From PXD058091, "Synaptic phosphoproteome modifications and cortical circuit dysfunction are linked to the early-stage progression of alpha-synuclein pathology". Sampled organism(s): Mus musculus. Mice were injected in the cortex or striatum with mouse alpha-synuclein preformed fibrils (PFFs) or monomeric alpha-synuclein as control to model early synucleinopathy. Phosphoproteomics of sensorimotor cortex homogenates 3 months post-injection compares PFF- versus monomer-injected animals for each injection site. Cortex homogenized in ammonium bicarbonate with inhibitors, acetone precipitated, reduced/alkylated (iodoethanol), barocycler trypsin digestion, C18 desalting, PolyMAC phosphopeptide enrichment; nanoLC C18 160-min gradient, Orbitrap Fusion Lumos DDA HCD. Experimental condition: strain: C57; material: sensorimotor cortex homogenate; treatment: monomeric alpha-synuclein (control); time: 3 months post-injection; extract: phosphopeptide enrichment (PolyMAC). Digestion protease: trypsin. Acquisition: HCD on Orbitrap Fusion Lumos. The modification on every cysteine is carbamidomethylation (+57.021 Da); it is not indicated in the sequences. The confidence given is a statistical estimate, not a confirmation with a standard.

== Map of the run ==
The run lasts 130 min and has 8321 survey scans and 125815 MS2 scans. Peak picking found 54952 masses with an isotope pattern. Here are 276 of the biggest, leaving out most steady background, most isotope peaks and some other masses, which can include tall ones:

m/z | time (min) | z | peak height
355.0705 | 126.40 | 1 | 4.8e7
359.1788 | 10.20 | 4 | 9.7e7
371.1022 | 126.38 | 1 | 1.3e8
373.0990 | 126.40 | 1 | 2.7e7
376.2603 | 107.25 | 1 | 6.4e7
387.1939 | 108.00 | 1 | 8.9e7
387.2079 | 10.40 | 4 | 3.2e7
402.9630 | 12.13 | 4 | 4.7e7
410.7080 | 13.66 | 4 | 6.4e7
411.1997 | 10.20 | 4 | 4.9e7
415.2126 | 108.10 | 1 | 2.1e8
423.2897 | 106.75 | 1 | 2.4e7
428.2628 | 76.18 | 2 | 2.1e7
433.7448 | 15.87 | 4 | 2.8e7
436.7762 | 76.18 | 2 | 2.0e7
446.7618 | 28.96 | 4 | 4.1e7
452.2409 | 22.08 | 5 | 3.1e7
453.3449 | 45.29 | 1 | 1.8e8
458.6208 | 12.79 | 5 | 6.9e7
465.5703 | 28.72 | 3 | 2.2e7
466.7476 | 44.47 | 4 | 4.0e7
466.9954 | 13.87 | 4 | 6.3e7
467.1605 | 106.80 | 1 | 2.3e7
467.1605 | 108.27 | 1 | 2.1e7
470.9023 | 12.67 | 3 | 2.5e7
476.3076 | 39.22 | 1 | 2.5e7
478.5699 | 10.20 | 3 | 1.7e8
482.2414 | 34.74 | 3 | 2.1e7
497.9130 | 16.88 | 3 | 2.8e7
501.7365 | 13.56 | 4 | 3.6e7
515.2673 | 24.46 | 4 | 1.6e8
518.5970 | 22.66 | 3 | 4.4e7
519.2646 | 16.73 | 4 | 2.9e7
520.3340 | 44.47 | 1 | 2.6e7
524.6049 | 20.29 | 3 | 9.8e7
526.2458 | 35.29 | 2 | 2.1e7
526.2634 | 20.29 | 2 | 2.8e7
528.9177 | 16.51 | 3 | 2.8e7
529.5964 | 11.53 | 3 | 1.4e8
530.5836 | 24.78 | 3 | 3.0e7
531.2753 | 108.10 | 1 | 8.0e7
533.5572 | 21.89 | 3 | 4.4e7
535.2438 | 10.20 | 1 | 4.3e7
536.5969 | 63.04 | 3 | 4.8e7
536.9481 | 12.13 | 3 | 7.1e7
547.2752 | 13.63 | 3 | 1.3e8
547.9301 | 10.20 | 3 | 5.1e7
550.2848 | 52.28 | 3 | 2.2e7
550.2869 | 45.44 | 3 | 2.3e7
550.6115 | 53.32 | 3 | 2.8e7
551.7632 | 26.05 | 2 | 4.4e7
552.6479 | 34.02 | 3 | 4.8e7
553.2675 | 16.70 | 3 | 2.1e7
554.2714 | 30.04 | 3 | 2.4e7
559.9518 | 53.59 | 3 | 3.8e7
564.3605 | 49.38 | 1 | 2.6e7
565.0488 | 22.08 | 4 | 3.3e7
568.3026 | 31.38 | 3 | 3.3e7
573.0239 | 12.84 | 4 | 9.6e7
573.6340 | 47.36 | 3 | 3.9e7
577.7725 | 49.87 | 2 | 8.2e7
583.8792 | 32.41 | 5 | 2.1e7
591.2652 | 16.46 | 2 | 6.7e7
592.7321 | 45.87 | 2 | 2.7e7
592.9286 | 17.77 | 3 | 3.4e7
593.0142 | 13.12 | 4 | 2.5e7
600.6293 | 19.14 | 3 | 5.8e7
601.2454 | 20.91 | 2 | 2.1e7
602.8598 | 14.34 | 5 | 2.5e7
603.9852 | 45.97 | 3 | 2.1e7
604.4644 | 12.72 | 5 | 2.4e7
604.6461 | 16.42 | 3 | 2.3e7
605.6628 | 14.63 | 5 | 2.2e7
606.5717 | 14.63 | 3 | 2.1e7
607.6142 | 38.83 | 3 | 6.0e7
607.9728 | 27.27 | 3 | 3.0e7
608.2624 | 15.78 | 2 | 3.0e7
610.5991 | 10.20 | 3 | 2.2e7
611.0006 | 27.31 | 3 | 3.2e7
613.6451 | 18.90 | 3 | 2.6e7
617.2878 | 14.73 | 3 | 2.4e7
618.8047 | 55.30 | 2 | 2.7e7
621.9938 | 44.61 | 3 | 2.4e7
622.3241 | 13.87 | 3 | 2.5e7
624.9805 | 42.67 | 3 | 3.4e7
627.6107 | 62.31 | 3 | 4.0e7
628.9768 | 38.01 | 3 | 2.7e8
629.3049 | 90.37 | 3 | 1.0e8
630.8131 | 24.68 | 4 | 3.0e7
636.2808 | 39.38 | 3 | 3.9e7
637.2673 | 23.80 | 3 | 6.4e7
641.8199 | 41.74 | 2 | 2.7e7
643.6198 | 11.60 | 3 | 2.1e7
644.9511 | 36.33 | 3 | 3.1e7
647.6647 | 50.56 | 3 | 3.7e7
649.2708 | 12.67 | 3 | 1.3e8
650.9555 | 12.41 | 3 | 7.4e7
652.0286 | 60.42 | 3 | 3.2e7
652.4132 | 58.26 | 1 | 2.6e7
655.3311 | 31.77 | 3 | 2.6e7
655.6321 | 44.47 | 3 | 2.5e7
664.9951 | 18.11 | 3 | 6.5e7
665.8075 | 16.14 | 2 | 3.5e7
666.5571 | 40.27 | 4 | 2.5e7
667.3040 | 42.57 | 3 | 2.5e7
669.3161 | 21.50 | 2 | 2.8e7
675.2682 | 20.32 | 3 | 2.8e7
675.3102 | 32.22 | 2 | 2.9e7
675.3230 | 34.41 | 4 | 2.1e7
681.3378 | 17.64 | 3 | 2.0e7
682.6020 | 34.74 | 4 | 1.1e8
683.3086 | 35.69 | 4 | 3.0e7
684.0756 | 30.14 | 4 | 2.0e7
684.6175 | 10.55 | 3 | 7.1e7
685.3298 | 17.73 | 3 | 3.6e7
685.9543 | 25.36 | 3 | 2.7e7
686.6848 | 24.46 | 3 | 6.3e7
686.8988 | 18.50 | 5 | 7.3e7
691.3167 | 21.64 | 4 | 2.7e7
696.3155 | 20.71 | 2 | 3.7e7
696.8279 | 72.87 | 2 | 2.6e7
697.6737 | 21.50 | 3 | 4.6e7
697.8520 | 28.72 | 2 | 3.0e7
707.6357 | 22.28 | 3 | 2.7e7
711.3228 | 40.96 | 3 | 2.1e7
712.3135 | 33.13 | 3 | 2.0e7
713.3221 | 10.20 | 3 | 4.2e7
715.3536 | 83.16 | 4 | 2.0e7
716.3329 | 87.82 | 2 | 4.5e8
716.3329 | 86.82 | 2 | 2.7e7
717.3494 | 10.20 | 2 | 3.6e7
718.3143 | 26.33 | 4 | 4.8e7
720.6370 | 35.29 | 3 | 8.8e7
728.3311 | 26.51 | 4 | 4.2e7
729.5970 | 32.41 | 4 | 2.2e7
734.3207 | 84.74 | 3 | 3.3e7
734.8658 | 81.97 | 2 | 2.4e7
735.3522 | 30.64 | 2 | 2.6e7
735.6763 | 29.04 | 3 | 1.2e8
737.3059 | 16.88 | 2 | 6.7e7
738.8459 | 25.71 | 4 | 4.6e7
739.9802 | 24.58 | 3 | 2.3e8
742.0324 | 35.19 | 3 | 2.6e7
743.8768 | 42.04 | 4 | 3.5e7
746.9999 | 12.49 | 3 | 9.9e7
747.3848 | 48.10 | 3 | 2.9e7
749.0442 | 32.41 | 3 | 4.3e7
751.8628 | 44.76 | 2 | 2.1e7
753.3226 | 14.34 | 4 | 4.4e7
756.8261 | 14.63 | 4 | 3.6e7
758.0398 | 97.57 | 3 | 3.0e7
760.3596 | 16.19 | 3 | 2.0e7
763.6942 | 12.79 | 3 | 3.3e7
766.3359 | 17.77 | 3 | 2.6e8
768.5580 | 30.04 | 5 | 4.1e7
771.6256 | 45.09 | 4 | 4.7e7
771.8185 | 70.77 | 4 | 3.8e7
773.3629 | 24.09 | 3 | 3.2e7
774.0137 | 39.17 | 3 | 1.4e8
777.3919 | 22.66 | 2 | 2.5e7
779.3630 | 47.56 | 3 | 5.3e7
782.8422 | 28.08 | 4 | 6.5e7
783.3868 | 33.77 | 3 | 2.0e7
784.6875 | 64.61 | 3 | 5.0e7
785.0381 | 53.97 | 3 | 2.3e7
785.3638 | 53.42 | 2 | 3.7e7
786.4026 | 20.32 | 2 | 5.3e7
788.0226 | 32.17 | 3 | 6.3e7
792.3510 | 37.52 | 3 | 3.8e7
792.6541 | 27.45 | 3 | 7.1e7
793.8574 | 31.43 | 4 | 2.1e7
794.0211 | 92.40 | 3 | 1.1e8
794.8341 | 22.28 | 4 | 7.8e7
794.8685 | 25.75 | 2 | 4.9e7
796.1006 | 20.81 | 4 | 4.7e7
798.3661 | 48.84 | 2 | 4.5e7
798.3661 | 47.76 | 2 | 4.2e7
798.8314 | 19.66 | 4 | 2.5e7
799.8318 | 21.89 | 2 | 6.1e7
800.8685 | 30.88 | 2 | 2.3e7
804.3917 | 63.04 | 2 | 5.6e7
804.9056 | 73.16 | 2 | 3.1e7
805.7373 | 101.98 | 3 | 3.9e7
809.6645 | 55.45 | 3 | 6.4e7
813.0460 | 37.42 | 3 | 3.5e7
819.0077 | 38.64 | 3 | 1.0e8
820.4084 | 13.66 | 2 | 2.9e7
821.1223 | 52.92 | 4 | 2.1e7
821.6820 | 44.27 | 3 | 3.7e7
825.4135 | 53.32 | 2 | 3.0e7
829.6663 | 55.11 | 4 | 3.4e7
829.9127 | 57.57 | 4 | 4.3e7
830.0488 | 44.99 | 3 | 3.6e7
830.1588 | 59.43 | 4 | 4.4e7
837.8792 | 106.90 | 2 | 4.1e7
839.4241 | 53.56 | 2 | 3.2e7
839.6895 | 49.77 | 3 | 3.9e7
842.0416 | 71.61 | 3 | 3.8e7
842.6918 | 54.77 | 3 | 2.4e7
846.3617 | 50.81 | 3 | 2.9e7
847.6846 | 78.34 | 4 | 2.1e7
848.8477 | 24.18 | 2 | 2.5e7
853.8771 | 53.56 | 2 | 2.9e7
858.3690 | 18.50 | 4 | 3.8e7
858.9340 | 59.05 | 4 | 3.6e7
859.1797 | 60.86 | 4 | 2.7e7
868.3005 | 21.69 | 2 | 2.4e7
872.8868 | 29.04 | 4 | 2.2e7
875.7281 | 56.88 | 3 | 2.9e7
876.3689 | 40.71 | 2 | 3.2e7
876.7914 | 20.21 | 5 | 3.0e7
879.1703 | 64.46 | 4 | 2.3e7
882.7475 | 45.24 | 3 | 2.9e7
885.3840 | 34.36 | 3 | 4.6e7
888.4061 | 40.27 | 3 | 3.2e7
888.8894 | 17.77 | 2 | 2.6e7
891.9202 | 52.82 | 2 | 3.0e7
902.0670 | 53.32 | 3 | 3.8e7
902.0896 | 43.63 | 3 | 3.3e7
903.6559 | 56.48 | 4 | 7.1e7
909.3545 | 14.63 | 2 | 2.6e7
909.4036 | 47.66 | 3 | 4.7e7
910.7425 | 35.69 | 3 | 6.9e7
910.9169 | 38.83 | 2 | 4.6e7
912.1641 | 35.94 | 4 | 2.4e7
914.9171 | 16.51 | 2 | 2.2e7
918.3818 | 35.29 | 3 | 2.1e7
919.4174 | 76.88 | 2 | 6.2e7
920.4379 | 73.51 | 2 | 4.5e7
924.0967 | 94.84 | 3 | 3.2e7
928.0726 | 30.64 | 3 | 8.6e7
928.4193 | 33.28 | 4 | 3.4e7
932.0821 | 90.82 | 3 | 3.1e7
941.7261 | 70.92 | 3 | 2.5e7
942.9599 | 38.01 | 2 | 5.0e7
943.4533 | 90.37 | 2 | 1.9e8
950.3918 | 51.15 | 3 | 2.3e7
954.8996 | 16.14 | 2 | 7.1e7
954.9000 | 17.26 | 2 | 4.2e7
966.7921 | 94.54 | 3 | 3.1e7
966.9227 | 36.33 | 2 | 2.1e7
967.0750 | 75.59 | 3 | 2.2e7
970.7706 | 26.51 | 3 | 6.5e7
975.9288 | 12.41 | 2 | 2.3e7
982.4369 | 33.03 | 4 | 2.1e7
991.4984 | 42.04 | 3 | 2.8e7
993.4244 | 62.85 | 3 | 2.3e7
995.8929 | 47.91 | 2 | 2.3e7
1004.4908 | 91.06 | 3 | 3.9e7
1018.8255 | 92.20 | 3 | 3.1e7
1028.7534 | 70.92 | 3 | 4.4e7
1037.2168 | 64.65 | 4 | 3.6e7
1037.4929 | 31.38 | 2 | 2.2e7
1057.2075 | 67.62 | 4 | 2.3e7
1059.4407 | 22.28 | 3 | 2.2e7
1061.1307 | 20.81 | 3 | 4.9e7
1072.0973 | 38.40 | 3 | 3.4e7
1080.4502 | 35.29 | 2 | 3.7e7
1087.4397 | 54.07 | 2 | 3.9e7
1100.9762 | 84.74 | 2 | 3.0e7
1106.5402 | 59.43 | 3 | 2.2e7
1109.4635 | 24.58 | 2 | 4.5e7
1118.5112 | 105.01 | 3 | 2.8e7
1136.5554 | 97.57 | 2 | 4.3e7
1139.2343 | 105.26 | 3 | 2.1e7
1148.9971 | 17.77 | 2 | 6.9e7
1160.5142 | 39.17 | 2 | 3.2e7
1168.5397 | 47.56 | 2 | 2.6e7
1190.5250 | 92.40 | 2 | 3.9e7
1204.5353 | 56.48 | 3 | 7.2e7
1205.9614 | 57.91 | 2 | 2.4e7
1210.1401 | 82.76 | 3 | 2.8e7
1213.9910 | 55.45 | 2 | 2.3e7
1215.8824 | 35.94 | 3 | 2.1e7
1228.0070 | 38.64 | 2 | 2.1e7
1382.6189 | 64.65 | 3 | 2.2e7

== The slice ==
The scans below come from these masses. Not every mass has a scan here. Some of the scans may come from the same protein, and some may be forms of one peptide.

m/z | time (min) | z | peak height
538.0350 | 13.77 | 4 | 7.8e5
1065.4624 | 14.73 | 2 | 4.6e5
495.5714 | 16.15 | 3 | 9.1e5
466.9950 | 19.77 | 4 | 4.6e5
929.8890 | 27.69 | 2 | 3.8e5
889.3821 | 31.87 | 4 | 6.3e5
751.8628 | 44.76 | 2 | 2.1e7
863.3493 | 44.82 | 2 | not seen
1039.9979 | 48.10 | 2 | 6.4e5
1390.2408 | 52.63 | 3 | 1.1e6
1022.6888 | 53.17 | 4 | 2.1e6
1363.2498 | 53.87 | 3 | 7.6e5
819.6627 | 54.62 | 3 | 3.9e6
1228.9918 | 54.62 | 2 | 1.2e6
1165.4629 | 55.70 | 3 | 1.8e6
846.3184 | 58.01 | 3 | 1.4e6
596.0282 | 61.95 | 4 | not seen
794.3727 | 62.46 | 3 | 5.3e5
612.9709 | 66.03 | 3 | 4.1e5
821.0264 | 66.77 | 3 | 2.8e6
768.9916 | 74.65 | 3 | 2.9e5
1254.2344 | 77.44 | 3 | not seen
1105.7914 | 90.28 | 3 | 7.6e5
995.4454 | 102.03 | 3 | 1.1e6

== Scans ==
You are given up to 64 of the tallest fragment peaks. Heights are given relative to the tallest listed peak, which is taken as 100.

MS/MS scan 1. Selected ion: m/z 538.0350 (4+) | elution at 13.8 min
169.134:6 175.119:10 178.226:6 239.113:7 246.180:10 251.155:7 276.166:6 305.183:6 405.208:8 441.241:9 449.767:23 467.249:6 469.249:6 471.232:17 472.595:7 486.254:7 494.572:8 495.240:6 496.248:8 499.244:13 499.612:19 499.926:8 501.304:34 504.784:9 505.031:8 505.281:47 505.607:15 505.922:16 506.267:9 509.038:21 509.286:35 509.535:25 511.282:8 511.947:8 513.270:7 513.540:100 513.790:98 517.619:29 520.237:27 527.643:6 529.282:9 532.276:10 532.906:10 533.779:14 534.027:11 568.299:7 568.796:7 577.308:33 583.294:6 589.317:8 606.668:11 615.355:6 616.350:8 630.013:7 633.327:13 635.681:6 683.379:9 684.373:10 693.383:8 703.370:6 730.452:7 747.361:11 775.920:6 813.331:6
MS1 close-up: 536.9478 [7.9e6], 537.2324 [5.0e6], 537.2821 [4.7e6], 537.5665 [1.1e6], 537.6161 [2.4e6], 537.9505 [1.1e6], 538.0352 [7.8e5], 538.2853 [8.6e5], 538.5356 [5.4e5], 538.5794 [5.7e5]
Candidate: QRADSRES(ph)LKPATKPVASK
Match confidence: 0.50
Lower-ranked matches: QRADS(ph)RESLKPATKPVASK [0.40]
Matched peaks, taking the likeliest candidate:
- y_5^2+, 251.155
- y_3, 305.183
- y_9^2+, 449.767
- b_4, 471.232
- y_5, 501.304
- b_9-H3PO4^2+, 513.270
- parent-H3PO4^4+, 513.540
- parent-H3PO4^4+ iso1, 513.790
- parent-NH3^4+, 533.779
- parent-NH3^4+ iso1, 534.027
- b_10-H3PO4^2+, 577.308
- y_7, 730.452
- b_14-H3PO4^2+, 775.920

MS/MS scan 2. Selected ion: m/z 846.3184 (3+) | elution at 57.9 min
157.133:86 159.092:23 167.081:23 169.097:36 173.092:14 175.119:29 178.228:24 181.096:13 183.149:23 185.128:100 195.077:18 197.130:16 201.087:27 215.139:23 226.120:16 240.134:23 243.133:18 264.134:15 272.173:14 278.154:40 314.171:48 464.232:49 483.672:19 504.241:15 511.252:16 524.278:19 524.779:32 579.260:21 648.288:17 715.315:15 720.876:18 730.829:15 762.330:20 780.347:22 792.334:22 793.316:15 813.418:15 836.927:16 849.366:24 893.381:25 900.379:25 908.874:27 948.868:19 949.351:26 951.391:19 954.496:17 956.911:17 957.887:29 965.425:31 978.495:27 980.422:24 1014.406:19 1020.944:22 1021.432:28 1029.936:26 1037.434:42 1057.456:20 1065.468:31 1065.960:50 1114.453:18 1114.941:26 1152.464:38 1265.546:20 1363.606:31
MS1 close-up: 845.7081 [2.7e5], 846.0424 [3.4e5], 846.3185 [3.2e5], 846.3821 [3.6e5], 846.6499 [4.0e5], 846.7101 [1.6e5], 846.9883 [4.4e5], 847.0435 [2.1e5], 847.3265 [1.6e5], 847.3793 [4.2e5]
Candidate: IAELEEERS(ph)QGS(ph)TSNS(ph)DWMK
Match confidence: 0.40
Lower-ranked matches: IAELEEERS(ph)QGS(ph)TS(ph)NSDWMK [0.15]; IAELEEERS(ph)QGST(ph)SNS(ph)DWMK [0.10]; IAELEEERSQGS(ph)T(ph)SNS(ph)DWMK [0.10]
Matched peaks, taking the likeliest candidate:
- a_2, 157.133
- imm W, 159.092
- b_2, 185.128
- y_2, 278.154
- b_3, 314.171
- y_3, 464.232
- y_4, 579.260
- y_5-H3PO4, 648.288
- y_6-H3PO4, 762.330
- b_10, 1265.546

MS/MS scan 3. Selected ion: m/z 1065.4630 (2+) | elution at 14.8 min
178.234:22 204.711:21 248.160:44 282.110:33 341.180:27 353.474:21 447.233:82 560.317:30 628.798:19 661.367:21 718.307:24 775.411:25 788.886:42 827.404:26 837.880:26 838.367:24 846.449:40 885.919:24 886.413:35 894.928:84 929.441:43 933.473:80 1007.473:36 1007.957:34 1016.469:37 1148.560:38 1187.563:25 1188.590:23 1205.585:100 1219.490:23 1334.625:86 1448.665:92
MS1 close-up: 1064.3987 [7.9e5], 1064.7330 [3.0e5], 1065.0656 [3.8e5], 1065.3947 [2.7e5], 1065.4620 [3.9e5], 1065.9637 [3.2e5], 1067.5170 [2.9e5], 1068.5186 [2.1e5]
Candidate: SSS(ph)PDKNEGSQSANTIGAGSR
Match confidence: 0.95
Matched peaks:
- internal PDK, 341.180
- y_5, 447.233
- y_6, 560.317
- y_7, 661.367
- y_8, 775.411
- y_16^2+, 788.886
- y_17-NH3^2+, 837.880
- y_9, 846.449
- y_18-H2O^2+, 885.919
- y_18-NH3^2+, 886.413
- y_18^2+, 894.928
- y_19-H3PO4^2+, 929.441
- y_10, 933.473
- parent-H3PO4^2+, 1016.469
- y_12, 1148.560
- y_13-H2O, 1187.563
- y_13, 1205.585
- y_14, 1334.625
- y_15, 1448.665

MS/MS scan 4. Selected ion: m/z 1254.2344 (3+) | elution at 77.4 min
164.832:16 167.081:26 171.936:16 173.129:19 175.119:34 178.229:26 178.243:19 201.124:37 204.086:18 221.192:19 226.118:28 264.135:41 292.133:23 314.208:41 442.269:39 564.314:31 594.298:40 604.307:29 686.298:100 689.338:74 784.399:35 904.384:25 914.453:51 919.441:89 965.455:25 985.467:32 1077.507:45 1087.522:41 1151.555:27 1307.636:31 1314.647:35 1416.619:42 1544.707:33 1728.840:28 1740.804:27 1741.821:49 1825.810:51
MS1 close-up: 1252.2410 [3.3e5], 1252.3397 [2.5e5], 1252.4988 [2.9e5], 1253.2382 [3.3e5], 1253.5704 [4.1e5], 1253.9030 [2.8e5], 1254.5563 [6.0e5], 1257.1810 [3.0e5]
Candidate: RPYTGNPQYTYNNWS(ph)PPVQSNETSNGYFLER with an M+1 precursor
Match confidence: 0.50
Lower-ranked matches: RPYTGNPQYT(ph)YNNWSPPVQSNETSNGYFLER with an M+1 precursor [0.15]; RPYTGNPQYTY(ph)NNWSPPVQSNETSNGYFLER with an M+1 precursor [0.15]
Matched peaks, taking the likeliest candidate:
- y_1, 175.119
- y_4, 564.314
- b_6, 689.338
- y_6, 784.399
- b_8, 914.453
- y_16^2+, 919.441
- y_8, 985.467
- b_9, 1077.507
- y_12, 1416.619
- y_13, 1544.707
- y_15, 1740.804
- y_15 iso1, 1741.821

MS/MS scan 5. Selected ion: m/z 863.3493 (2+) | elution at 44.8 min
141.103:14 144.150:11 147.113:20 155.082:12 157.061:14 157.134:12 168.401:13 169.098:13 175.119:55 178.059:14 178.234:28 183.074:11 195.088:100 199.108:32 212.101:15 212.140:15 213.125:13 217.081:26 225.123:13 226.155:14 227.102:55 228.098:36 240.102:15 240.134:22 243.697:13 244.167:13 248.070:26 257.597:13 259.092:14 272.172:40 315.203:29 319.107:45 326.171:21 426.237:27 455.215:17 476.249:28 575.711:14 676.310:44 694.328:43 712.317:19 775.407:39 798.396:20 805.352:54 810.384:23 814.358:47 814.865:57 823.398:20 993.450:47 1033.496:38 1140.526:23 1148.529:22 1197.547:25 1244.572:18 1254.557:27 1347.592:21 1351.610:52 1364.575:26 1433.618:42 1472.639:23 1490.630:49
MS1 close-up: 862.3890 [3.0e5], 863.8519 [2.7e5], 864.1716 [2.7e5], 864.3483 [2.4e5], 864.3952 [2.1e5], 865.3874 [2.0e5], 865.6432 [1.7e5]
Candidate: HGS(ph)SEDEEWLTAER
Match confidence: 0.55
Lower-ranked matches: HGSS(ph)EDEEWLTAER [0.30]
Matched peaks, taking the likeliest candidate:
- y_1, 175.119
- b_2, 195.088
- y_4, 476.249
- y_6, 775.407
- parent-H3PO4^2+, 814.358
- parent-H3PO4^2+ iso1, 814.865
- y_8, 1033.496
- y_9, 1148.529
- y_11-NH3, 1347.592
- y_11, 1364.575
- y_12-H3PO4, 1433.618
- y_13-H3PO4, 1490.630

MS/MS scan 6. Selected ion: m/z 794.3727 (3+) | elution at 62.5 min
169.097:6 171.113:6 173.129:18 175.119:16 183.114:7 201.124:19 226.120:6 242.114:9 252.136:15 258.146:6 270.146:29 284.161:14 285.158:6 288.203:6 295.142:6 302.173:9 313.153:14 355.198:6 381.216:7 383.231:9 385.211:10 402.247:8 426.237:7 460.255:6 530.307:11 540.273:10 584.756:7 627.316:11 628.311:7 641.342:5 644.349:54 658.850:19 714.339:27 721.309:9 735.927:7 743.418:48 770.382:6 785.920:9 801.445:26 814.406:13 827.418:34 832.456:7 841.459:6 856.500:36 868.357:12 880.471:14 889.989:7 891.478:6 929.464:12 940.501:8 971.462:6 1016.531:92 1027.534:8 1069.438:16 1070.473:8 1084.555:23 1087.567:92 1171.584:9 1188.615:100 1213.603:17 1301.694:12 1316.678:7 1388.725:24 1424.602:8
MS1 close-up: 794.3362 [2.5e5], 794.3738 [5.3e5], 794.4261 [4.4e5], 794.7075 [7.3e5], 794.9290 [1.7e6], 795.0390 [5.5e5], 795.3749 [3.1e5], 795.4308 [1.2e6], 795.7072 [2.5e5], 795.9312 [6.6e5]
Candidate: RSSAGS(ph)LESNVEGSIISSPHMR
Match confidence: 0.35
Lower-ranked matches: RSS(ph)AGSLESNVEGSIISSPHMR [0.30]; RS(ph)SAGSLESNVEGSIISSPHMR [0.30]
Matched peaks, taking the likeliest candidate:
- y_1, 175.119
- y_4, 540.273
- b_11^2+, 584.756
- b_7-H3PO4, 641.342
- y_6, 714.339
- b_14^2+, 721.309
- b_8-H3PO4, 770.382
- y_7, 827.418
- b_8, 868.357
- y_8, 940.501
- b_10-H3PO4, 971.462
- y_9, 1027.534
- b_10, 1069.438
- y_10, 1084.555
- y_11, 1213.603
Apparently also in the isolation window: VTSLTACLVNQNLR, charge 2, m/z 794.93; its peaks: b_2 201.124, y_2 288.203, y_3 402.247, y_4 530.307, y_5 644.349, y_6 743.418, y_7 856.500, y_8 1016.531, y_9 1087.567, y_10 1188.615, y_11 1301.694

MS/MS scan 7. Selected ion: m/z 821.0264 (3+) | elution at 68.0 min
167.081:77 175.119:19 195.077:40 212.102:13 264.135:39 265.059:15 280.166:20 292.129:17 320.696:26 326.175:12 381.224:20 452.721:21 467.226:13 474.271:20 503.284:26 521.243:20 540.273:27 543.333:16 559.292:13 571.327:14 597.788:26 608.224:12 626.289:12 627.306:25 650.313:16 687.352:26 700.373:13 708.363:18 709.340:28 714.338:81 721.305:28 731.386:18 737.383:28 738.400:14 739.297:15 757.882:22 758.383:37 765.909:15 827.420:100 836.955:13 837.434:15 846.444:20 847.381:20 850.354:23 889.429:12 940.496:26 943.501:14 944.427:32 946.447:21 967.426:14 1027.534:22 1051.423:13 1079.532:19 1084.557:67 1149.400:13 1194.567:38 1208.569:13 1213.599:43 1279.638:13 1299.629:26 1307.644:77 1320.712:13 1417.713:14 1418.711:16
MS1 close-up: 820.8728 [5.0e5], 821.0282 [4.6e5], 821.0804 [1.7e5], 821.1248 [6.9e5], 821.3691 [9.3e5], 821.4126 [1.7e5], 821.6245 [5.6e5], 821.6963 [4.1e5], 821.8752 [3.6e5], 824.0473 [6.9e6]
Candidate: RS(ph)SAGS(ph)LESNVEGSIISSPHMR
Match confidence: 0.40
Lower-ranked matches: RSS(ph)AGS(ph)LESNVEGSIISSPHMR [0.40]; RS(ph)S(ph)AGSLESNVEGSIISSPHMR [0.20]
Matched peaks, taking the likeliest candidate:
- y_1, 175.119
- y_4, 540.273
- b_6-H3PO4, 608.224
- y_5, 627.306
- y_6, 714.338
- b_7-H3PO4, 721.305
- y_7, 827.420
- b_8-H3PO4, 850.354
- y_8, 940.496
- y_9, 1027.534
- b_10-H3PO4, 1051.423
- y_10, 1084.557
- b_10, 1149.400
- y_11, 1213.599

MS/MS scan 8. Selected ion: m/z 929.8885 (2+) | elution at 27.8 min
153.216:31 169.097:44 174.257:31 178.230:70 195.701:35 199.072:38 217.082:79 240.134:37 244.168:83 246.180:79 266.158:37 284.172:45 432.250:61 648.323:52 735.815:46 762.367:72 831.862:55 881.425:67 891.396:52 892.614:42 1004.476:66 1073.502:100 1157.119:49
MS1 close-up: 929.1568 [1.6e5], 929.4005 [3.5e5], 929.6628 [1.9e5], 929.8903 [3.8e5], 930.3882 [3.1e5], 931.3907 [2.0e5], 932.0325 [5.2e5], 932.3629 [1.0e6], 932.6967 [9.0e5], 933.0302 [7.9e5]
Candidate: VS(ph)EEDQSLENSEADVK
Match confidence: 0.50
Lower-ranked matches: VSEEDQS(ph)LENSEADVK [0.40]
Matched peaks, taking the likeliest candidate:
- b_2-H3PO4, 169.097
- internal SE-H2O, 199.072
- internal SE, 217.082
- y_2, 246.180
- y_4, 432.250
- y_6, 648.323
- y_7, 762.367
- y_8, 891.396
- y_9, 1004.476
- y_10-H2O, 1073.502

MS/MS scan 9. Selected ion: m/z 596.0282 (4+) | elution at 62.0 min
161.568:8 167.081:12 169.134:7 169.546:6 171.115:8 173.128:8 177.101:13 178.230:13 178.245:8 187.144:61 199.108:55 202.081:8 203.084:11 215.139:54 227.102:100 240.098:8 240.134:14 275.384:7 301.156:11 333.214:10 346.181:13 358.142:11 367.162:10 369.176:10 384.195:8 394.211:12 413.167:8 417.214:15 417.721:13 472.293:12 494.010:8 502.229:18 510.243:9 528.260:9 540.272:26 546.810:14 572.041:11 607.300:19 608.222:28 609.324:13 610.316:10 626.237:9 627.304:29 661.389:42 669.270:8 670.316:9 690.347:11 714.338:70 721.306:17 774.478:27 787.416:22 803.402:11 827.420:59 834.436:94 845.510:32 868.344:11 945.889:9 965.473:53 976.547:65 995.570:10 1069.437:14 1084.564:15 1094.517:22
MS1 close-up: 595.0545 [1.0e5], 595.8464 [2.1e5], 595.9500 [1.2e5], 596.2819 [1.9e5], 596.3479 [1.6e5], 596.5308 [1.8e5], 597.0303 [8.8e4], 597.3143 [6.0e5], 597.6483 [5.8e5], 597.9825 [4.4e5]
Candidate: RS(ph)SAGSLESNVEGSIISSPHMR
Match confidence: 0.50
Lower-ranked matches: RSS(ph)AGSLESNVEGSIISSPHMR [0.45]
Matched peaks, taking the likeliest candidate:
- b_4-H3PO4, 384.195
- b_6-H3PO4, 528.260
- y_4, 540.272
- y_11^2+, 607.300
- b_6-H2O, 608.222
- b_6, 626.237
- y_5, 627.304
- b_13-NH3^2+, 669.270
- y_6, 714.338
- b_14^2+, 721.306
- y_7, 827.420
- b_8, 868.344
- b_10, 1069.437
- y_10, 1084.564

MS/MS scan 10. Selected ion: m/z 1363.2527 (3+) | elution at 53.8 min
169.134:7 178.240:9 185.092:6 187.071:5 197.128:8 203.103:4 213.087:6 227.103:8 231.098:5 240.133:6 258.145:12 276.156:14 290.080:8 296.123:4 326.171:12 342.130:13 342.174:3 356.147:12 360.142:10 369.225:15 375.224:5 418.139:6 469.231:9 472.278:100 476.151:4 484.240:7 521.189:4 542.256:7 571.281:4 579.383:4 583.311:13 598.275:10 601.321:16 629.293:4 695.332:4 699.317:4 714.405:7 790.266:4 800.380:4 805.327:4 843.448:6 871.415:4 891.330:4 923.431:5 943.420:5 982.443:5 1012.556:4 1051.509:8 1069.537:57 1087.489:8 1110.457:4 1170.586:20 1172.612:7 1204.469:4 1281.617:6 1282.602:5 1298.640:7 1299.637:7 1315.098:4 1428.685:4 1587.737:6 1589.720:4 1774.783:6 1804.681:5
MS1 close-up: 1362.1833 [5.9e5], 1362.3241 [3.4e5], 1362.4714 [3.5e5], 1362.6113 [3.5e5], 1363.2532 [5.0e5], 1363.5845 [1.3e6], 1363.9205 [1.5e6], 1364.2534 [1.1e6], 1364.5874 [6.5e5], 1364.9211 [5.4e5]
Candidate: ETEVSKGSAES(ph)PDEGITTTEGEGECEQTPEELEPVEK
Match confidence: 0.55
Lower-ranked matches: ETEVSKGS(ph)AESPDEGITTTEGEGECEQTPEELEPVEK [0.10]; ETEVS(ph)KGSAESPDEGITTTEGEGECEQTPEELEPVEK [0.10]
Matched peaks, taking the likeliest candidate:
- internal PV-CO, 169.134
- internal EG, 187.071
- internal PV, 197.128
- a_2, 203.103
- b_2-H2O, 213.087
- internal PE, 227.103
- b_2, 231.098
- y_2-H2O, 258.145
- y_2, 276.156
- internal EC, 290.080
- internal EPV, 326.171
- b_3-H2O, 342.130
- internal PEE, 356.147
- b_3, 360.142
- y_3, 375.224
- internal CEQ, 418.139
- internal PEEL, 469.231
- y_4, 472.278
- y_5-H2O, 583.311
- internal PEELE, 598.275
- y_5, 601.321
- y_6, 714.405
- b_8-H2O, 800.380
- y_7, 843.448
- b_9-H2O, 871.415
- y_9, 1069.537
- b_11-H3PO4, 1087.489
- y_10, 1170.586
- y_11-NH3, 1281.617
- y_11, 1298.640
- y_11 iso1, 1299.637
- y_13, 1587.737

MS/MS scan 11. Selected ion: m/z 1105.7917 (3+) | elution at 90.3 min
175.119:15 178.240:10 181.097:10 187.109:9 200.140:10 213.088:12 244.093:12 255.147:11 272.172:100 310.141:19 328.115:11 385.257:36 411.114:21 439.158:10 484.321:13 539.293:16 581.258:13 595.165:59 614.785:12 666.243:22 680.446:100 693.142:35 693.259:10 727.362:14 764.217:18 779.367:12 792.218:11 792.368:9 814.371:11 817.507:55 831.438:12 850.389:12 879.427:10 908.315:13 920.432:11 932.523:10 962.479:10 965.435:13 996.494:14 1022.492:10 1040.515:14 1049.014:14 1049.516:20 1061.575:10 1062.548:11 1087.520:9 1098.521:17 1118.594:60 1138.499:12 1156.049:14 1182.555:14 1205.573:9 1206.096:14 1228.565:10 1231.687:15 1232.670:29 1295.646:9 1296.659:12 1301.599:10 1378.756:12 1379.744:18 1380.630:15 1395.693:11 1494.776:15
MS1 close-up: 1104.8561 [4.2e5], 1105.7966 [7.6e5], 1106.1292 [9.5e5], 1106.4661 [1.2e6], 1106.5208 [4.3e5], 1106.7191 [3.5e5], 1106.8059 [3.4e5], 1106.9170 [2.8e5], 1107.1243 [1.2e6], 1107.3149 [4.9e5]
Candidate: QDS(ph)DS(ph)DVVDVEDTEQDFIGEDHPVVIPR
Match confidence: 0.45
Lower-ranked matches: QDSDS(ph)DVVDVEDT(ph)EQDFIGEDHPVVIPR [0.25]; QDS(ph)DSDVVDVEDT(ph)EQDFIGEDHPVVIPR [0.20]
Matched peaks, taking the likeliest candidate:
- y_1, 175.119
- b_2, 244.093
- y_2-NH3, 255.147
- y_2, 272.172
- y_3, 385.257
- internal GEDH, 439.158
- y_4, 484.321
- y_6, 680.446
- y_7, 817.507
- b_8-H3PO4, 908.315
- y_8, 932.523
- y_9, 1061.575
- y_10, 1118.594
- y_11, 1231.687
- y_12, 1378.756

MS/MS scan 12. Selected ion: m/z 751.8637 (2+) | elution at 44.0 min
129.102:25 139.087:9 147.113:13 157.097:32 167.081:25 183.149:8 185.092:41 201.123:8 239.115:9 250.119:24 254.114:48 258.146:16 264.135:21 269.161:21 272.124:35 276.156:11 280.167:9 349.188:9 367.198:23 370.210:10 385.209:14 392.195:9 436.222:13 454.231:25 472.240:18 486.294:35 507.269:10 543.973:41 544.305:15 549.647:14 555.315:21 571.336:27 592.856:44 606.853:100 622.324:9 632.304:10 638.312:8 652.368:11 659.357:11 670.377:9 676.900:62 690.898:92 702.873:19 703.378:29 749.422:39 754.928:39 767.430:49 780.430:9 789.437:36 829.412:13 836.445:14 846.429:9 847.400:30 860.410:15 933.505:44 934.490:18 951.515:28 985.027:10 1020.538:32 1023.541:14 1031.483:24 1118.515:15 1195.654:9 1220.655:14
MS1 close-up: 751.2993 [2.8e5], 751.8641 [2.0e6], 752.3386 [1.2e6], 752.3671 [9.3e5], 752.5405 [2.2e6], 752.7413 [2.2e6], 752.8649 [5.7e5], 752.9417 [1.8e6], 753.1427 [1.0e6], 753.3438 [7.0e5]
Candidate: SPSLSPSPPS(ph)PIEK
Match confidence: 0.60
Lower-ranked matches: SPSLSPS(ph)PPSPIEK [0.40]
Matched peaks, taking the likeliest candidate:
- y_1-H2O, 129.102
- y_1, 147.113
- a_2, 157.097
- b_2-H2O, 167.081
- b_2, 185.092
- internal SL, 201.123
- b_3-H2O, 254.114
- y_2-H2O, 258.146
- b_3, 272.124
- y_2, 276.156
- b_4-H2O, 367.198
- b_4, 385.209
- b_5-H2O, 454.231
- b_5, 472.240
- y_4, 486.294
- y_5-H3PO4, 555.315
- b_7-H2O, 638.312
- y_6-H3PO4, 652.368
- y_13-H3PO4^2+, 659.357
- parent-H3PO4^2+, 702.873
- parent-H3PO4^2+ iso1, 703.378
- y_7-H3PO4, 749.422
- y_8-H3PO4, 836.445
- y_7, 847.400
- y_9-H3PO4, 933.505
- y_10-H3PO4, 1020.538
- y_9, 1031.483
- y_10, 1118.515
- y_12-H3PO4, 1220.655

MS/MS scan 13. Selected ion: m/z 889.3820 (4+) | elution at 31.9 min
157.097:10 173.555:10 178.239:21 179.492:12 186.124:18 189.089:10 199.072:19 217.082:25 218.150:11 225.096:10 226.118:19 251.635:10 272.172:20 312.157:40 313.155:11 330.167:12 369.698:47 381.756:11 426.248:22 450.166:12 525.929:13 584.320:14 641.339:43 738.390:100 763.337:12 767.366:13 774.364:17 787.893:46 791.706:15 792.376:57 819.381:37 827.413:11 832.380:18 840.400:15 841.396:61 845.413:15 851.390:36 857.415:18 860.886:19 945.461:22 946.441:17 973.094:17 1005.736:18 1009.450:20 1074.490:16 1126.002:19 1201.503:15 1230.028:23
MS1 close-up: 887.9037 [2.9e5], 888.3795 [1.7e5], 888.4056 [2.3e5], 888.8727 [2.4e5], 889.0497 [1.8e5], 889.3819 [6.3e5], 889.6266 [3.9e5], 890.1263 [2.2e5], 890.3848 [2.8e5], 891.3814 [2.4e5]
Candidate: ESLLSGEGKGS(ph)T(ph)DDEAEDSRPNSGTHPGASPGPR
Match confidence: 0.35
Lower-ranked matches: ESLLS(ph)GEGKGS(ph)TDDEAEDSRPNSGTHPGASPGPR [0.30]; ESLLS(ph)GEGKGST(ph)DDEAEDSRPNSGTHPGASPGPR [0.20]
Matched peaks, taking the likeliest candidate:
- internal GK, 186.124
- a_2, 189.089
- b_2-H2O, 199.072
- b_2, 217.082
- internal PGA, 226.118
- y_2, 272.172
- b_3-H2O, 312.157
- b_3, 330.167
- y_8^2+, 369.698
- y_4, 426.248
- y_6, 584.320
- y_7, 641.339
- y_8, 738.390
- y_16^2+, 787.893
- y_17^2+, 845.413
- y_19^2+, 945.461

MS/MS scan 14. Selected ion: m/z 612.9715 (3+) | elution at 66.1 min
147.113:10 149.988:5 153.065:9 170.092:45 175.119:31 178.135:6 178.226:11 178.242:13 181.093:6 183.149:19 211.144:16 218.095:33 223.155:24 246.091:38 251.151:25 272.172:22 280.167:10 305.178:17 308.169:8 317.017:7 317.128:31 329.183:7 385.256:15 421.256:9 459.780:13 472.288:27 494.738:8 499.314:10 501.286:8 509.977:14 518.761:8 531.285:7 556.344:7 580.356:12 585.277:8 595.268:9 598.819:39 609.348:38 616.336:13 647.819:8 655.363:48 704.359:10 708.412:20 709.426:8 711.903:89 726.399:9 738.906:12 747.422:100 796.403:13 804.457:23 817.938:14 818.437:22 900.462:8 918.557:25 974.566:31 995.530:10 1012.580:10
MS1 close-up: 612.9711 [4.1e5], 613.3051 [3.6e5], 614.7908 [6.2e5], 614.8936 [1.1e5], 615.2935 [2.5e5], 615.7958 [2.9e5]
Candidate: NMALLSQLYHS(ph)PARR
Match confidence: 0.65
Lower-ranked matches: NMALLS(ph)QLYHSPARR [0.25]
Matched peaks, taking the likeliest candidate:
- y_1, 175.119
- a_2, 218.095
- b_2, 246.091
- b_3, 317.128
- internal LSQ, 329.183
- y_4, 499.314
- y_10-H3PO4^2+, 598.819
- y_10^2+, 647.819
- y_11-H3PO4^2+, 655.363
- y_11^2+, 704.359
- y_12-H3PO4^2+, 711.903
- y_13-H3PO4^2+, 747.422
- y_13^2+, 796.403

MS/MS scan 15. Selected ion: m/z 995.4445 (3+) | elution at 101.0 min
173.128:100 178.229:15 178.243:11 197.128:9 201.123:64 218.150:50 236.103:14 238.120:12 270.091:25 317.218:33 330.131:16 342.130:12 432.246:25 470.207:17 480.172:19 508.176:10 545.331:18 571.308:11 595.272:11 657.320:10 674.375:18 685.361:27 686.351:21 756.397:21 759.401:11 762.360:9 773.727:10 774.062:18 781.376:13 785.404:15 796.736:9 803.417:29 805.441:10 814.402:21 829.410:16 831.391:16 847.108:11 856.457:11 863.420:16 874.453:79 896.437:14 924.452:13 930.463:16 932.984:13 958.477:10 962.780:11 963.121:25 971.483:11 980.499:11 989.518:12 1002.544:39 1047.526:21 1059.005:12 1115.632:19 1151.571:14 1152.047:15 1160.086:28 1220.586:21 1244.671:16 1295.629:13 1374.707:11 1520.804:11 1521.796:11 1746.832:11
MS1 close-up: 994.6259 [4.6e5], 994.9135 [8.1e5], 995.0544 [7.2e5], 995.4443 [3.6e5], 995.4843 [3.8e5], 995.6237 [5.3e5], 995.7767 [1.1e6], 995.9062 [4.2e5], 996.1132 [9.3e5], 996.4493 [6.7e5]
Candidate: SLMS(ph)S(ph)PEDLTKDFEELKAEEIDVAK
Match confidence: 0.95
Matched peaks:
- a_2, 173.128
- b_2, 201.123
- y_2, 218.150
- y_3, 317.218
- internal AEE, 330.131
- internal PED, 342.130
- y_4, 432.246
- y_5, 545.331
- y_6, 674.375
- y_7-H2O, 785.404
- y_7, 803.417
- y_8, 874.453
- y_16^2+, 932.984
- parent-H3PO4^3+, 962.780
- parent-H3PO4^3+ iso1, 963.121
- y_17^2+, 989.518
- y_9, 1002.544
- y_10, 1115.632
- y_20-NH3^2+, 1151.571
- y_20^2+, 1160.086
- y_11, 1244.671
- y_13, 1520.804
- y_13 iso1, 1521.796

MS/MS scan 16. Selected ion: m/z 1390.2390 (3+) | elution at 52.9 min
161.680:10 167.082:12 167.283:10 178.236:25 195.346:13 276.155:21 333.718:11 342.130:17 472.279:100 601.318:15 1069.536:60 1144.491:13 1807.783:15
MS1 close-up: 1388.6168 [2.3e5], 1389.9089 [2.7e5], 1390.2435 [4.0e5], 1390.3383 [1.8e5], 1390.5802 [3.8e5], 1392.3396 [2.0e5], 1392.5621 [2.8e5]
Candidate: no peptide assigned

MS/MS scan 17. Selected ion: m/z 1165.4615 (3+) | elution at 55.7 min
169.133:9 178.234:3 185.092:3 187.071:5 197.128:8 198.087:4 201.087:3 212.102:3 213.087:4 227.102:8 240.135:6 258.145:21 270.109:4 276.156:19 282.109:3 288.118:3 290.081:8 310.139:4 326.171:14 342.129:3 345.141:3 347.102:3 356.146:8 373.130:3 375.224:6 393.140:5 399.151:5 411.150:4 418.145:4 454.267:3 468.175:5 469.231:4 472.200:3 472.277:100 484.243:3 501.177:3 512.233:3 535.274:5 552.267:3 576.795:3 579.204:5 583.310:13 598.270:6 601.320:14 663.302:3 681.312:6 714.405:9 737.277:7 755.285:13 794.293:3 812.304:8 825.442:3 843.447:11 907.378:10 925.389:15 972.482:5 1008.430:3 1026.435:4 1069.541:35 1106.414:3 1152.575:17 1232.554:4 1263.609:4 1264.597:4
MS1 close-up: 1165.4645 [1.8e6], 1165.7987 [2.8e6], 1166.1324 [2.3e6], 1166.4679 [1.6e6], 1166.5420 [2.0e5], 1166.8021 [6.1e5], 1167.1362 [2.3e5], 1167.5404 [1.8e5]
Candidate: GSAES(ph)PDEGITTTEGEGECEQT(ph)PEELEPVEK
Match confidence: 0.85
Matched peaks:
- internal PV-CO, 169.133
- internal PD-CO, 185.092
- internal EG, 187.071
- internal PV, 197.128
- b_3-H2O, 198.087
- internal AE, 201.087
- internal PD, 213.087
- internal PE, 227.102
- y_2-H2O, 258.145
- internal SAE-H2O, 270.109
- y_2, 276.156
- internal SAE, 288.118
- internal EC, 290.081
- internal EPV, 326.171
- internal PDE, 342.129
- b_4, 345.141
- internal GEC, 347.102
- internal PEE, 356.146
- y_3, 375.224
- internal PDEG, 399.151
- y_4-H2O, 454.267
- internal PEEL, 469.231
- y_4, 472.277
- internal PDEGI, 512.233
- y_9^2+, 535.274
- y_10-H3PO4^2+, 576.795
- y_5-H2O, 583.310
- internal PEELE, 598.270
- y_5, 601.320
- y_6, 714.405
- b_8-H3PO4, 755.285
- b_9-H3PO4, 812.304
- y_7-H2O, 825.442
- y_7, 843.447
- b_10-H3PO4, 925.389
- y_8, 972.482
- b_11-H3PO4, 1026.435
- y_9, 1069.541
- b_11-H2O, 1106.414
- y_10-H3PO4, 1152.575
- y_10-H2O, 1232.554

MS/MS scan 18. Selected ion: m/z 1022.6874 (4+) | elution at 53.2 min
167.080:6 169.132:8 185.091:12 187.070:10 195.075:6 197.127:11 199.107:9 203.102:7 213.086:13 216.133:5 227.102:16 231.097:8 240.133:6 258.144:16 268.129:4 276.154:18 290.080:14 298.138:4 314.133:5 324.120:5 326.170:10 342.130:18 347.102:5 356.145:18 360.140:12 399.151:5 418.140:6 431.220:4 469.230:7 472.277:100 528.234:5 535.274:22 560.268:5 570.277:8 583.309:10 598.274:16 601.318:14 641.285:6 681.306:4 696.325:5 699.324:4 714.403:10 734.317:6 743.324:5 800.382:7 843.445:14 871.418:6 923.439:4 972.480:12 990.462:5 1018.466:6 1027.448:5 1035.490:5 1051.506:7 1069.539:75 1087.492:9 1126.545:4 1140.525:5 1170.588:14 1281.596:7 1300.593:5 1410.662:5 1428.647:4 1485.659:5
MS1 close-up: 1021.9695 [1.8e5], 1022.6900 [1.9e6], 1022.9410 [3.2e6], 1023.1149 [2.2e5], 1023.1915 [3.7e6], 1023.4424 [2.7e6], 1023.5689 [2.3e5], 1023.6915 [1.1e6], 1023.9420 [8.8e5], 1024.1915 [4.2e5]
Compared with scan 17, this peptide measures about 593.36 Da heavier. Shared peaks include that scan's y_2, y_4, y_5, y_6, y_7, y_8, y_9 and y_9^2+.
Candidate: ETEVSKGSAES(ph)PDEGITTTEGEGECEQTPEELEPVEK
Match confidence: 0.80
Matched peaks:
- internal PV-CO, 169.132
- internal EG, 187.070
- internal PV, 197.127
- internal TP, 199.107
- a_2, 203.102
- b_2-H2O, 213.086
- internal SK, 216.133
- internal PE, 227.102
- b_2, 231.097
- y_2-H2O, 258.144
- y_2, 276.154
- internal EC, 290.080
- internal EPV, 326.170
- b_3-H2O, 342.130
- internal GEC, 347.102
- internal PEE, 356.145
- b_3, 360.140
- internal PDEG, 399.151
- internal CEQ, 418.140
- internal PEEL, 469.230
- y_4, 472.277
- b_5-H2O, 528.234
- y_9^2+, 535.274
- y_5-H2O, 583.309
- internal PEELE, 598.274
- y_5, 601.318
- y_6, 714.403
- b_15-H3PO4^2+, 743.324
- b_8-H2O, 800.382
- y_7, 843.445
- b_9-H2O, 871.418
- y_8, 972.480
- b_10, 1018.466
- y_9, 1069.539
- b_11-H3PO4, 1087.492
- y_10, 1170.588
- y_12-NH3, 1410.662

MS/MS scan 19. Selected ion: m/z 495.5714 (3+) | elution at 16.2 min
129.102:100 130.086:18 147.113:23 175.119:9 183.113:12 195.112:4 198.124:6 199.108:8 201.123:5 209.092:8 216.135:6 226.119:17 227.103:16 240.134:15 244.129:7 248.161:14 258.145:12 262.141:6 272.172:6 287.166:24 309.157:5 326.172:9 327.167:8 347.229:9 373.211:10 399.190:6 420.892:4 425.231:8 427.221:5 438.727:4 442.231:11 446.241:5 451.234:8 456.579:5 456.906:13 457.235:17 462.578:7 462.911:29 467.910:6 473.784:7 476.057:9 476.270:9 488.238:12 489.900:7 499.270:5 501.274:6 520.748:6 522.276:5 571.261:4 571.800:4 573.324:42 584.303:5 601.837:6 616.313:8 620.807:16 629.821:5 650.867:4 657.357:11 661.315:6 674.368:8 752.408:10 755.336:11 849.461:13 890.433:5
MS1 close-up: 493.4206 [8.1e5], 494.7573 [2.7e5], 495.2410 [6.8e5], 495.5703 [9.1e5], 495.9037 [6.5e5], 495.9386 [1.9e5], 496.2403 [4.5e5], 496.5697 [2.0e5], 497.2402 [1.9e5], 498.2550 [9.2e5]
Candidate: KES(ph)KEETPEVTK
Match confidence: 0.85
Lower-ranked matches: KESKEET(ph)PEVTK [0.05]
Matched peaks, taking the likeliest candidate:
- y_1-H2O, 129.102
- y_1-NH3, 130.086
- y_1, 147.113
- b_2-H2O, 240.134
- y_2, 248.161
- b_2, 258.145
- y_5^2+, 287.166
- internal PEV, 326.172
- b_3-H3PO4, 327.167
- y_3, 347.229
- internal TPEV, 427.221
- parent-H3PO4^3+, 462.911
- y_4, 476.270
- internal KEET, 488.238
- b_9-H3PO4^2+, 520.748
- y_5, 573.324
- b_5-H3PO4, 584.303
- b_11-H3PO4^2+, 620.807
- y_6, 674.368

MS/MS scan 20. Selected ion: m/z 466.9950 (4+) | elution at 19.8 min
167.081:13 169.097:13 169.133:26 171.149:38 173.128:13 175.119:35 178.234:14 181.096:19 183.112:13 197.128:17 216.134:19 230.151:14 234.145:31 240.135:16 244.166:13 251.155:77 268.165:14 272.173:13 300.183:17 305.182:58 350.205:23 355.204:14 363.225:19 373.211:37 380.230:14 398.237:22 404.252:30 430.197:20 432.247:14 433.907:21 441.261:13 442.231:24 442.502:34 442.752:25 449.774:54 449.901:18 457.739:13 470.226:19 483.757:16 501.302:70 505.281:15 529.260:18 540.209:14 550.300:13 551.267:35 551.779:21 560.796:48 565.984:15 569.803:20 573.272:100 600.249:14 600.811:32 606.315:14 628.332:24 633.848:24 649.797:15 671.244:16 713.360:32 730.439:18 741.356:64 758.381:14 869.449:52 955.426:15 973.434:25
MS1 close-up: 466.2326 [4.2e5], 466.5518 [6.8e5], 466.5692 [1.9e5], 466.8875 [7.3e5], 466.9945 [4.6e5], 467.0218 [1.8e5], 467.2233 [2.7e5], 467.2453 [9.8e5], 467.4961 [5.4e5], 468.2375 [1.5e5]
Candidate: ADSRES(ph)LKPATKPVASK
Match confidence: 0.80
Lower-ranked matches: ADS(ph)RESLKPATKPVASK [0.20]
Matched peaks, taking the likeliest candidate:
- y_2-H2O, 216.134
- y_2, 234.145
- y_5^2+, 251.155
- internal PVA, 268.165
- y_9^3+, 300.183
- y_3, 305.182
- internal KPAT, 398.237
- y_4, 404.252
- b_4, 430.197
- y_9-NH3^2+, 441.261
- parent-H3PO4^4+, 442.502
- parent-H3PO4^4+ iso1, 442.752
- y_9^2+, 449.774
- b_9-H3PO4^2+, 483.757
- y_5, 501.302
- b_11-H3PO4^2+, 569.803
- b_12-H3PO4^2+, 633.848
- y_7, 730.439
- b_7-H3PO4, 741.356
- b_8-H3PO4, 869.449

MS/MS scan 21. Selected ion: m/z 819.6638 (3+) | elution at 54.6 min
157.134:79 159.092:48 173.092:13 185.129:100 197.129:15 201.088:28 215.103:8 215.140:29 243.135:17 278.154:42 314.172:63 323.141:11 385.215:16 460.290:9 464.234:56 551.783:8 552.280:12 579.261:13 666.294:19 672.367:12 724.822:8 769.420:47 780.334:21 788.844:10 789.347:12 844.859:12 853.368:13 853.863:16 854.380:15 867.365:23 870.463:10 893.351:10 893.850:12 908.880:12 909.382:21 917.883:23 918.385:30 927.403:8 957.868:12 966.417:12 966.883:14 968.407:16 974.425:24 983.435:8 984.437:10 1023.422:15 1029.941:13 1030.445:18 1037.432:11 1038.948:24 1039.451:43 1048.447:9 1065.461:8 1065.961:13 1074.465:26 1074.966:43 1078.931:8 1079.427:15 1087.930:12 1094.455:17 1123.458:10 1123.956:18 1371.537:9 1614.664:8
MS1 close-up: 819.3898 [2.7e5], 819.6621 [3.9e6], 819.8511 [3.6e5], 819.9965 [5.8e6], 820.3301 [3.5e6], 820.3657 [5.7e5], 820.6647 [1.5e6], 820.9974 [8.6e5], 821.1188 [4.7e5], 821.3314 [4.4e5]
Candidate: IAELEEERS(ph)QGS(ph)TSNSDWMK
Match confidence: 0.95
Matched peaks:
- a_2, 157.134
- imm W, 159.092
- internal AE-CO, 173.092
- b_2, 185.129
- internal AE, 201.088
- internal EL-CO, 215.140
- internal EL, 243.135
- y_2, 278.154
- b_3, 314.172
- y_3, 464.234
- y_4, 579.261
- y_5, 666.294
- y_6, 780.334
- y_7, 867.365
- y_16-H3PO4^2+, 966.883
- y_17-H3PO4^2+, 1023.422
- y_9-H3PO4, 1037.432
- y_10-H3PO4, 1094.455
- y_19-H3PO4^2+, 1123.458
- y_19-H3PO4^2+ iso1, 1123.956

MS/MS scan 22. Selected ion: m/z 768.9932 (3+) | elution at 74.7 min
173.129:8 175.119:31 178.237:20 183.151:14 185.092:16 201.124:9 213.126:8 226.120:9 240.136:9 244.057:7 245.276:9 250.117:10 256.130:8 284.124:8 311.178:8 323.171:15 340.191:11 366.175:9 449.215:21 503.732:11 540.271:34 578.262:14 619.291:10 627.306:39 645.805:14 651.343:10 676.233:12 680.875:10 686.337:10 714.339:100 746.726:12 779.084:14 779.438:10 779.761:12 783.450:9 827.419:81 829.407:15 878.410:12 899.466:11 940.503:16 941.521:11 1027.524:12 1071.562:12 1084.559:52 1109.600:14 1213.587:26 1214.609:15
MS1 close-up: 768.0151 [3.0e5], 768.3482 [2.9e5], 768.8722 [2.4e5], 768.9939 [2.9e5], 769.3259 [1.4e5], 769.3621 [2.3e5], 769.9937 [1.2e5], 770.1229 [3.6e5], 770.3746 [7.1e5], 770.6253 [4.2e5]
Candidate: SS(ph)AGS(ph)LESNVEGSIISSPHMR
Match confidence: 0.25
Lower-ranked matches: SS(ph)AGSLES(ph)NVEGSIISSPHMR [0.15]; SSAGS(ph)LES(ph)NVEGSIISSPHMR [0.15]; S(ph)SAGS(ph)LESNVEGSIISSPHMR [0.15]
Matched peaks, taking the likeliest candidate:
- internal SI-CO, 173.129
- y_1, 175.119
- internal SP, 185.092
- internal SI, 201.124
- y_4, 540.271
- y_5, 627.306
- y_6, 714.339
- y_7, 827.419
- y_8, 940.503
- y_9, 1027.524
- y_10, 1084.559
- y_11, 1213.587

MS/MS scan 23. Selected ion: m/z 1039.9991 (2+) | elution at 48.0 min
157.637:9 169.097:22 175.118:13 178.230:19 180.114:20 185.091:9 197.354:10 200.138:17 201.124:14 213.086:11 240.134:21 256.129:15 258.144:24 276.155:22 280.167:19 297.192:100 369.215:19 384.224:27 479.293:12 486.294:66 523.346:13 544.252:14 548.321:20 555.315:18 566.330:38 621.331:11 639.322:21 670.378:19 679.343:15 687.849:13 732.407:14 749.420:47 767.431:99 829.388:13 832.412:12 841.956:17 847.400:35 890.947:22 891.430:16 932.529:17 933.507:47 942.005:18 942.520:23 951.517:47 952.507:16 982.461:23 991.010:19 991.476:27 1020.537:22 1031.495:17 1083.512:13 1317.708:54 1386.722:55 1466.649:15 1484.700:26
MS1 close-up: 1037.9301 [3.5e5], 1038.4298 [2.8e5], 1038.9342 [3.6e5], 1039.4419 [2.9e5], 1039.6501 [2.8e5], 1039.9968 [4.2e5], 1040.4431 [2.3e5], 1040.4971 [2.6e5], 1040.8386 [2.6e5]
Candidate: LSPAKS(ph)PSLS(ph)PSPPSPIEK
Match confidence: 0.80
Lower-ranked matches: LSPAKS(ph)PSLSPS(ph)PPSPIEK [0.05]; LSPAKS(ph)PSLSPSPPS(ph)PIEK [0.05]
Matched peaks, taking the likeliest candidate:
- internal PA, 169.097
- internal SP, 185.091
- internal AK, 200.138
- b_2, 201.124
- internal SPA, 256.129
- y_2-H2O, 258.144
- y_2, 276.155
- b_3-H2O, 280.167
- internal PAK, 297.192
- b_4, 369.215
- internal SPAK, 384.224
- y_4, 486.294
- y_5-H2O, 555.315
- b_6-H3PO4, 566.330
- y_6, 670.378
- y_7-H2O, 749.420
- y_7, 767.431
- y_17-H3PO4^2+, 890.947
- y_9-H2O, 933.507
- y_9, 951.517
- parent-H3PO4^2+, 991.010
- y_10-H3PO4, 1020.537
- y_13-H3PO4, 1317.708
- y_14-H3PO4, 1484.700

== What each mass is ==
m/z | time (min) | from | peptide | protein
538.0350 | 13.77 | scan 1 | QRADSRES(ph)LKPATKPVASK (site uncertain) | Map1b
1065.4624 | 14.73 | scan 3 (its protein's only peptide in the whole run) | SSS(ph)PDKNEGSQSANTIGAGSR | Clasp2 (rests on one peptide)
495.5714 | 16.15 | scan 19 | KES(ph)KEETPEVTK (site uncertain) | Map1b
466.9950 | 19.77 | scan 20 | ADSRES(ph)LKPATKPVASK (site uncertain) | Map1b
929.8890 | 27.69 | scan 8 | VS(ph)EEDQSLENSEADVK (site uncertain) | Abca2
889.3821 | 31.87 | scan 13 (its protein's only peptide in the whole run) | ESLLSGEGKGS(ph)T(ph)DDEAEDSRPNSGTHPGASPGPR (site uncertain) | Cacna1h (rests on one peptide)
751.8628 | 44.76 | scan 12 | SPSLSPSPPS(ph)PIEK (site uncertain) | Map1b
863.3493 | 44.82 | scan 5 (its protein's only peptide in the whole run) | HGS(ph)SEDEEWLTAER (site uncertain) | Usp9x (rests on one peptide)
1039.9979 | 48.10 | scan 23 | LSPAKS(ph)PSLS(ph)PSPPSPIEK (site uncertain) | Map1b
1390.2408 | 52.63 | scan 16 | unassigned | -
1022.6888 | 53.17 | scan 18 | ETEVSKGSAES(ph)PDEGITTTEGEGECEQTPEELEPVEK (uncertain) | Map1b, if the peptide is right
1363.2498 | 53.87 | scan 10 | ETEVSKGSAES(ph)PDEGITTTEGEGECEQTPEELEPVEK (uncertain) | Map1b, if the peptide is right
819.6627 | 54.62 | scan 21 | IAELEEERS(ph)QGS(ph)TSNSDWMK | Map1b
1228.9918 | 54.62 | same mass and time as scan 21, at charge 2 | IAELEEERS(ph)QGS(ph)TSNSDWMK | Map1b
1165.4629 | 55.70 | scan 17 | GSAES(ph)PDEGITTTEGEGECEQT(ph)PEELEPVEK | Map1b
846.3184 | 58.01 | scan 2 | IAELEEERS(ph)QGS(ph)TSNS(ph)DWMK (only a guess) | Map1b, if the peptide is right
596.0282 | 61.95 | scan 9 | RS(ph)SAGSLESNVEGSIISSPHMR (site uncertain) | Iqsec1
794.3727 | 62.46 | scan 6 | RSSAGS(ph)LESNVEGSIISSPHMR (site uncertain) | Iqsec1
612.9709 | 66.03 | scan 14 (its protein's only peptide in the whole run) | NMALLSQLYHS(ph)PARR (site uncertain) | Elavl1 (rests on one peptide)
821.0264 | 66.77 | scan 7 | RS(ph)SAGS(ph)LESNVEGSIISSPHMR (site uncertain) | Iqsec1
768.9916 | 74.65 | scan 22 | SS(ph)AGS(ph)LESNVEGSIISSPHMR (only a guess) | Iqsec1, if the peptide is right
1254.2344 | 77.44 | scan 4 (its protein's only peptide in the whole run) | RPYTGNPQYTYNNWS(ph)PPVQSNETSNGYFLER with an M+1 precursor (site uncertain) | Usp9x (rests on one peptide)
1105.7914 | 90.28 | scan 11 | QDS(ph)DS(ph)DVVDVEDTEQDFIGEDHPVVIPR (site uncertain) | Camsap1
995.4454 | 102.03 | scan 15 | SLMS(ph)S(ph)PEDLTKDFEELKAEEIDVAK | Map1b

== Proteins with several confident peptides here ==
- Scans 1, 12, 15, 17, 19, 20, 21 and 23: 8 peptides of Microtubule-associated protein 1B (Map1b, P14873). These scans cover residues 328-347, 537-555, 559-570, 825-849, 884-914 and 1246-1264 of its 2464 residues. Scans 2, 10 and 18 may belong here too.
- Scans 4 and 5: 2 peptides of Ubiquitin carboxyl-terminal hydrolase 9X (Usp9x, P70398). These scans cover residues 372-385 and 2429-2459 of its 2559 residues.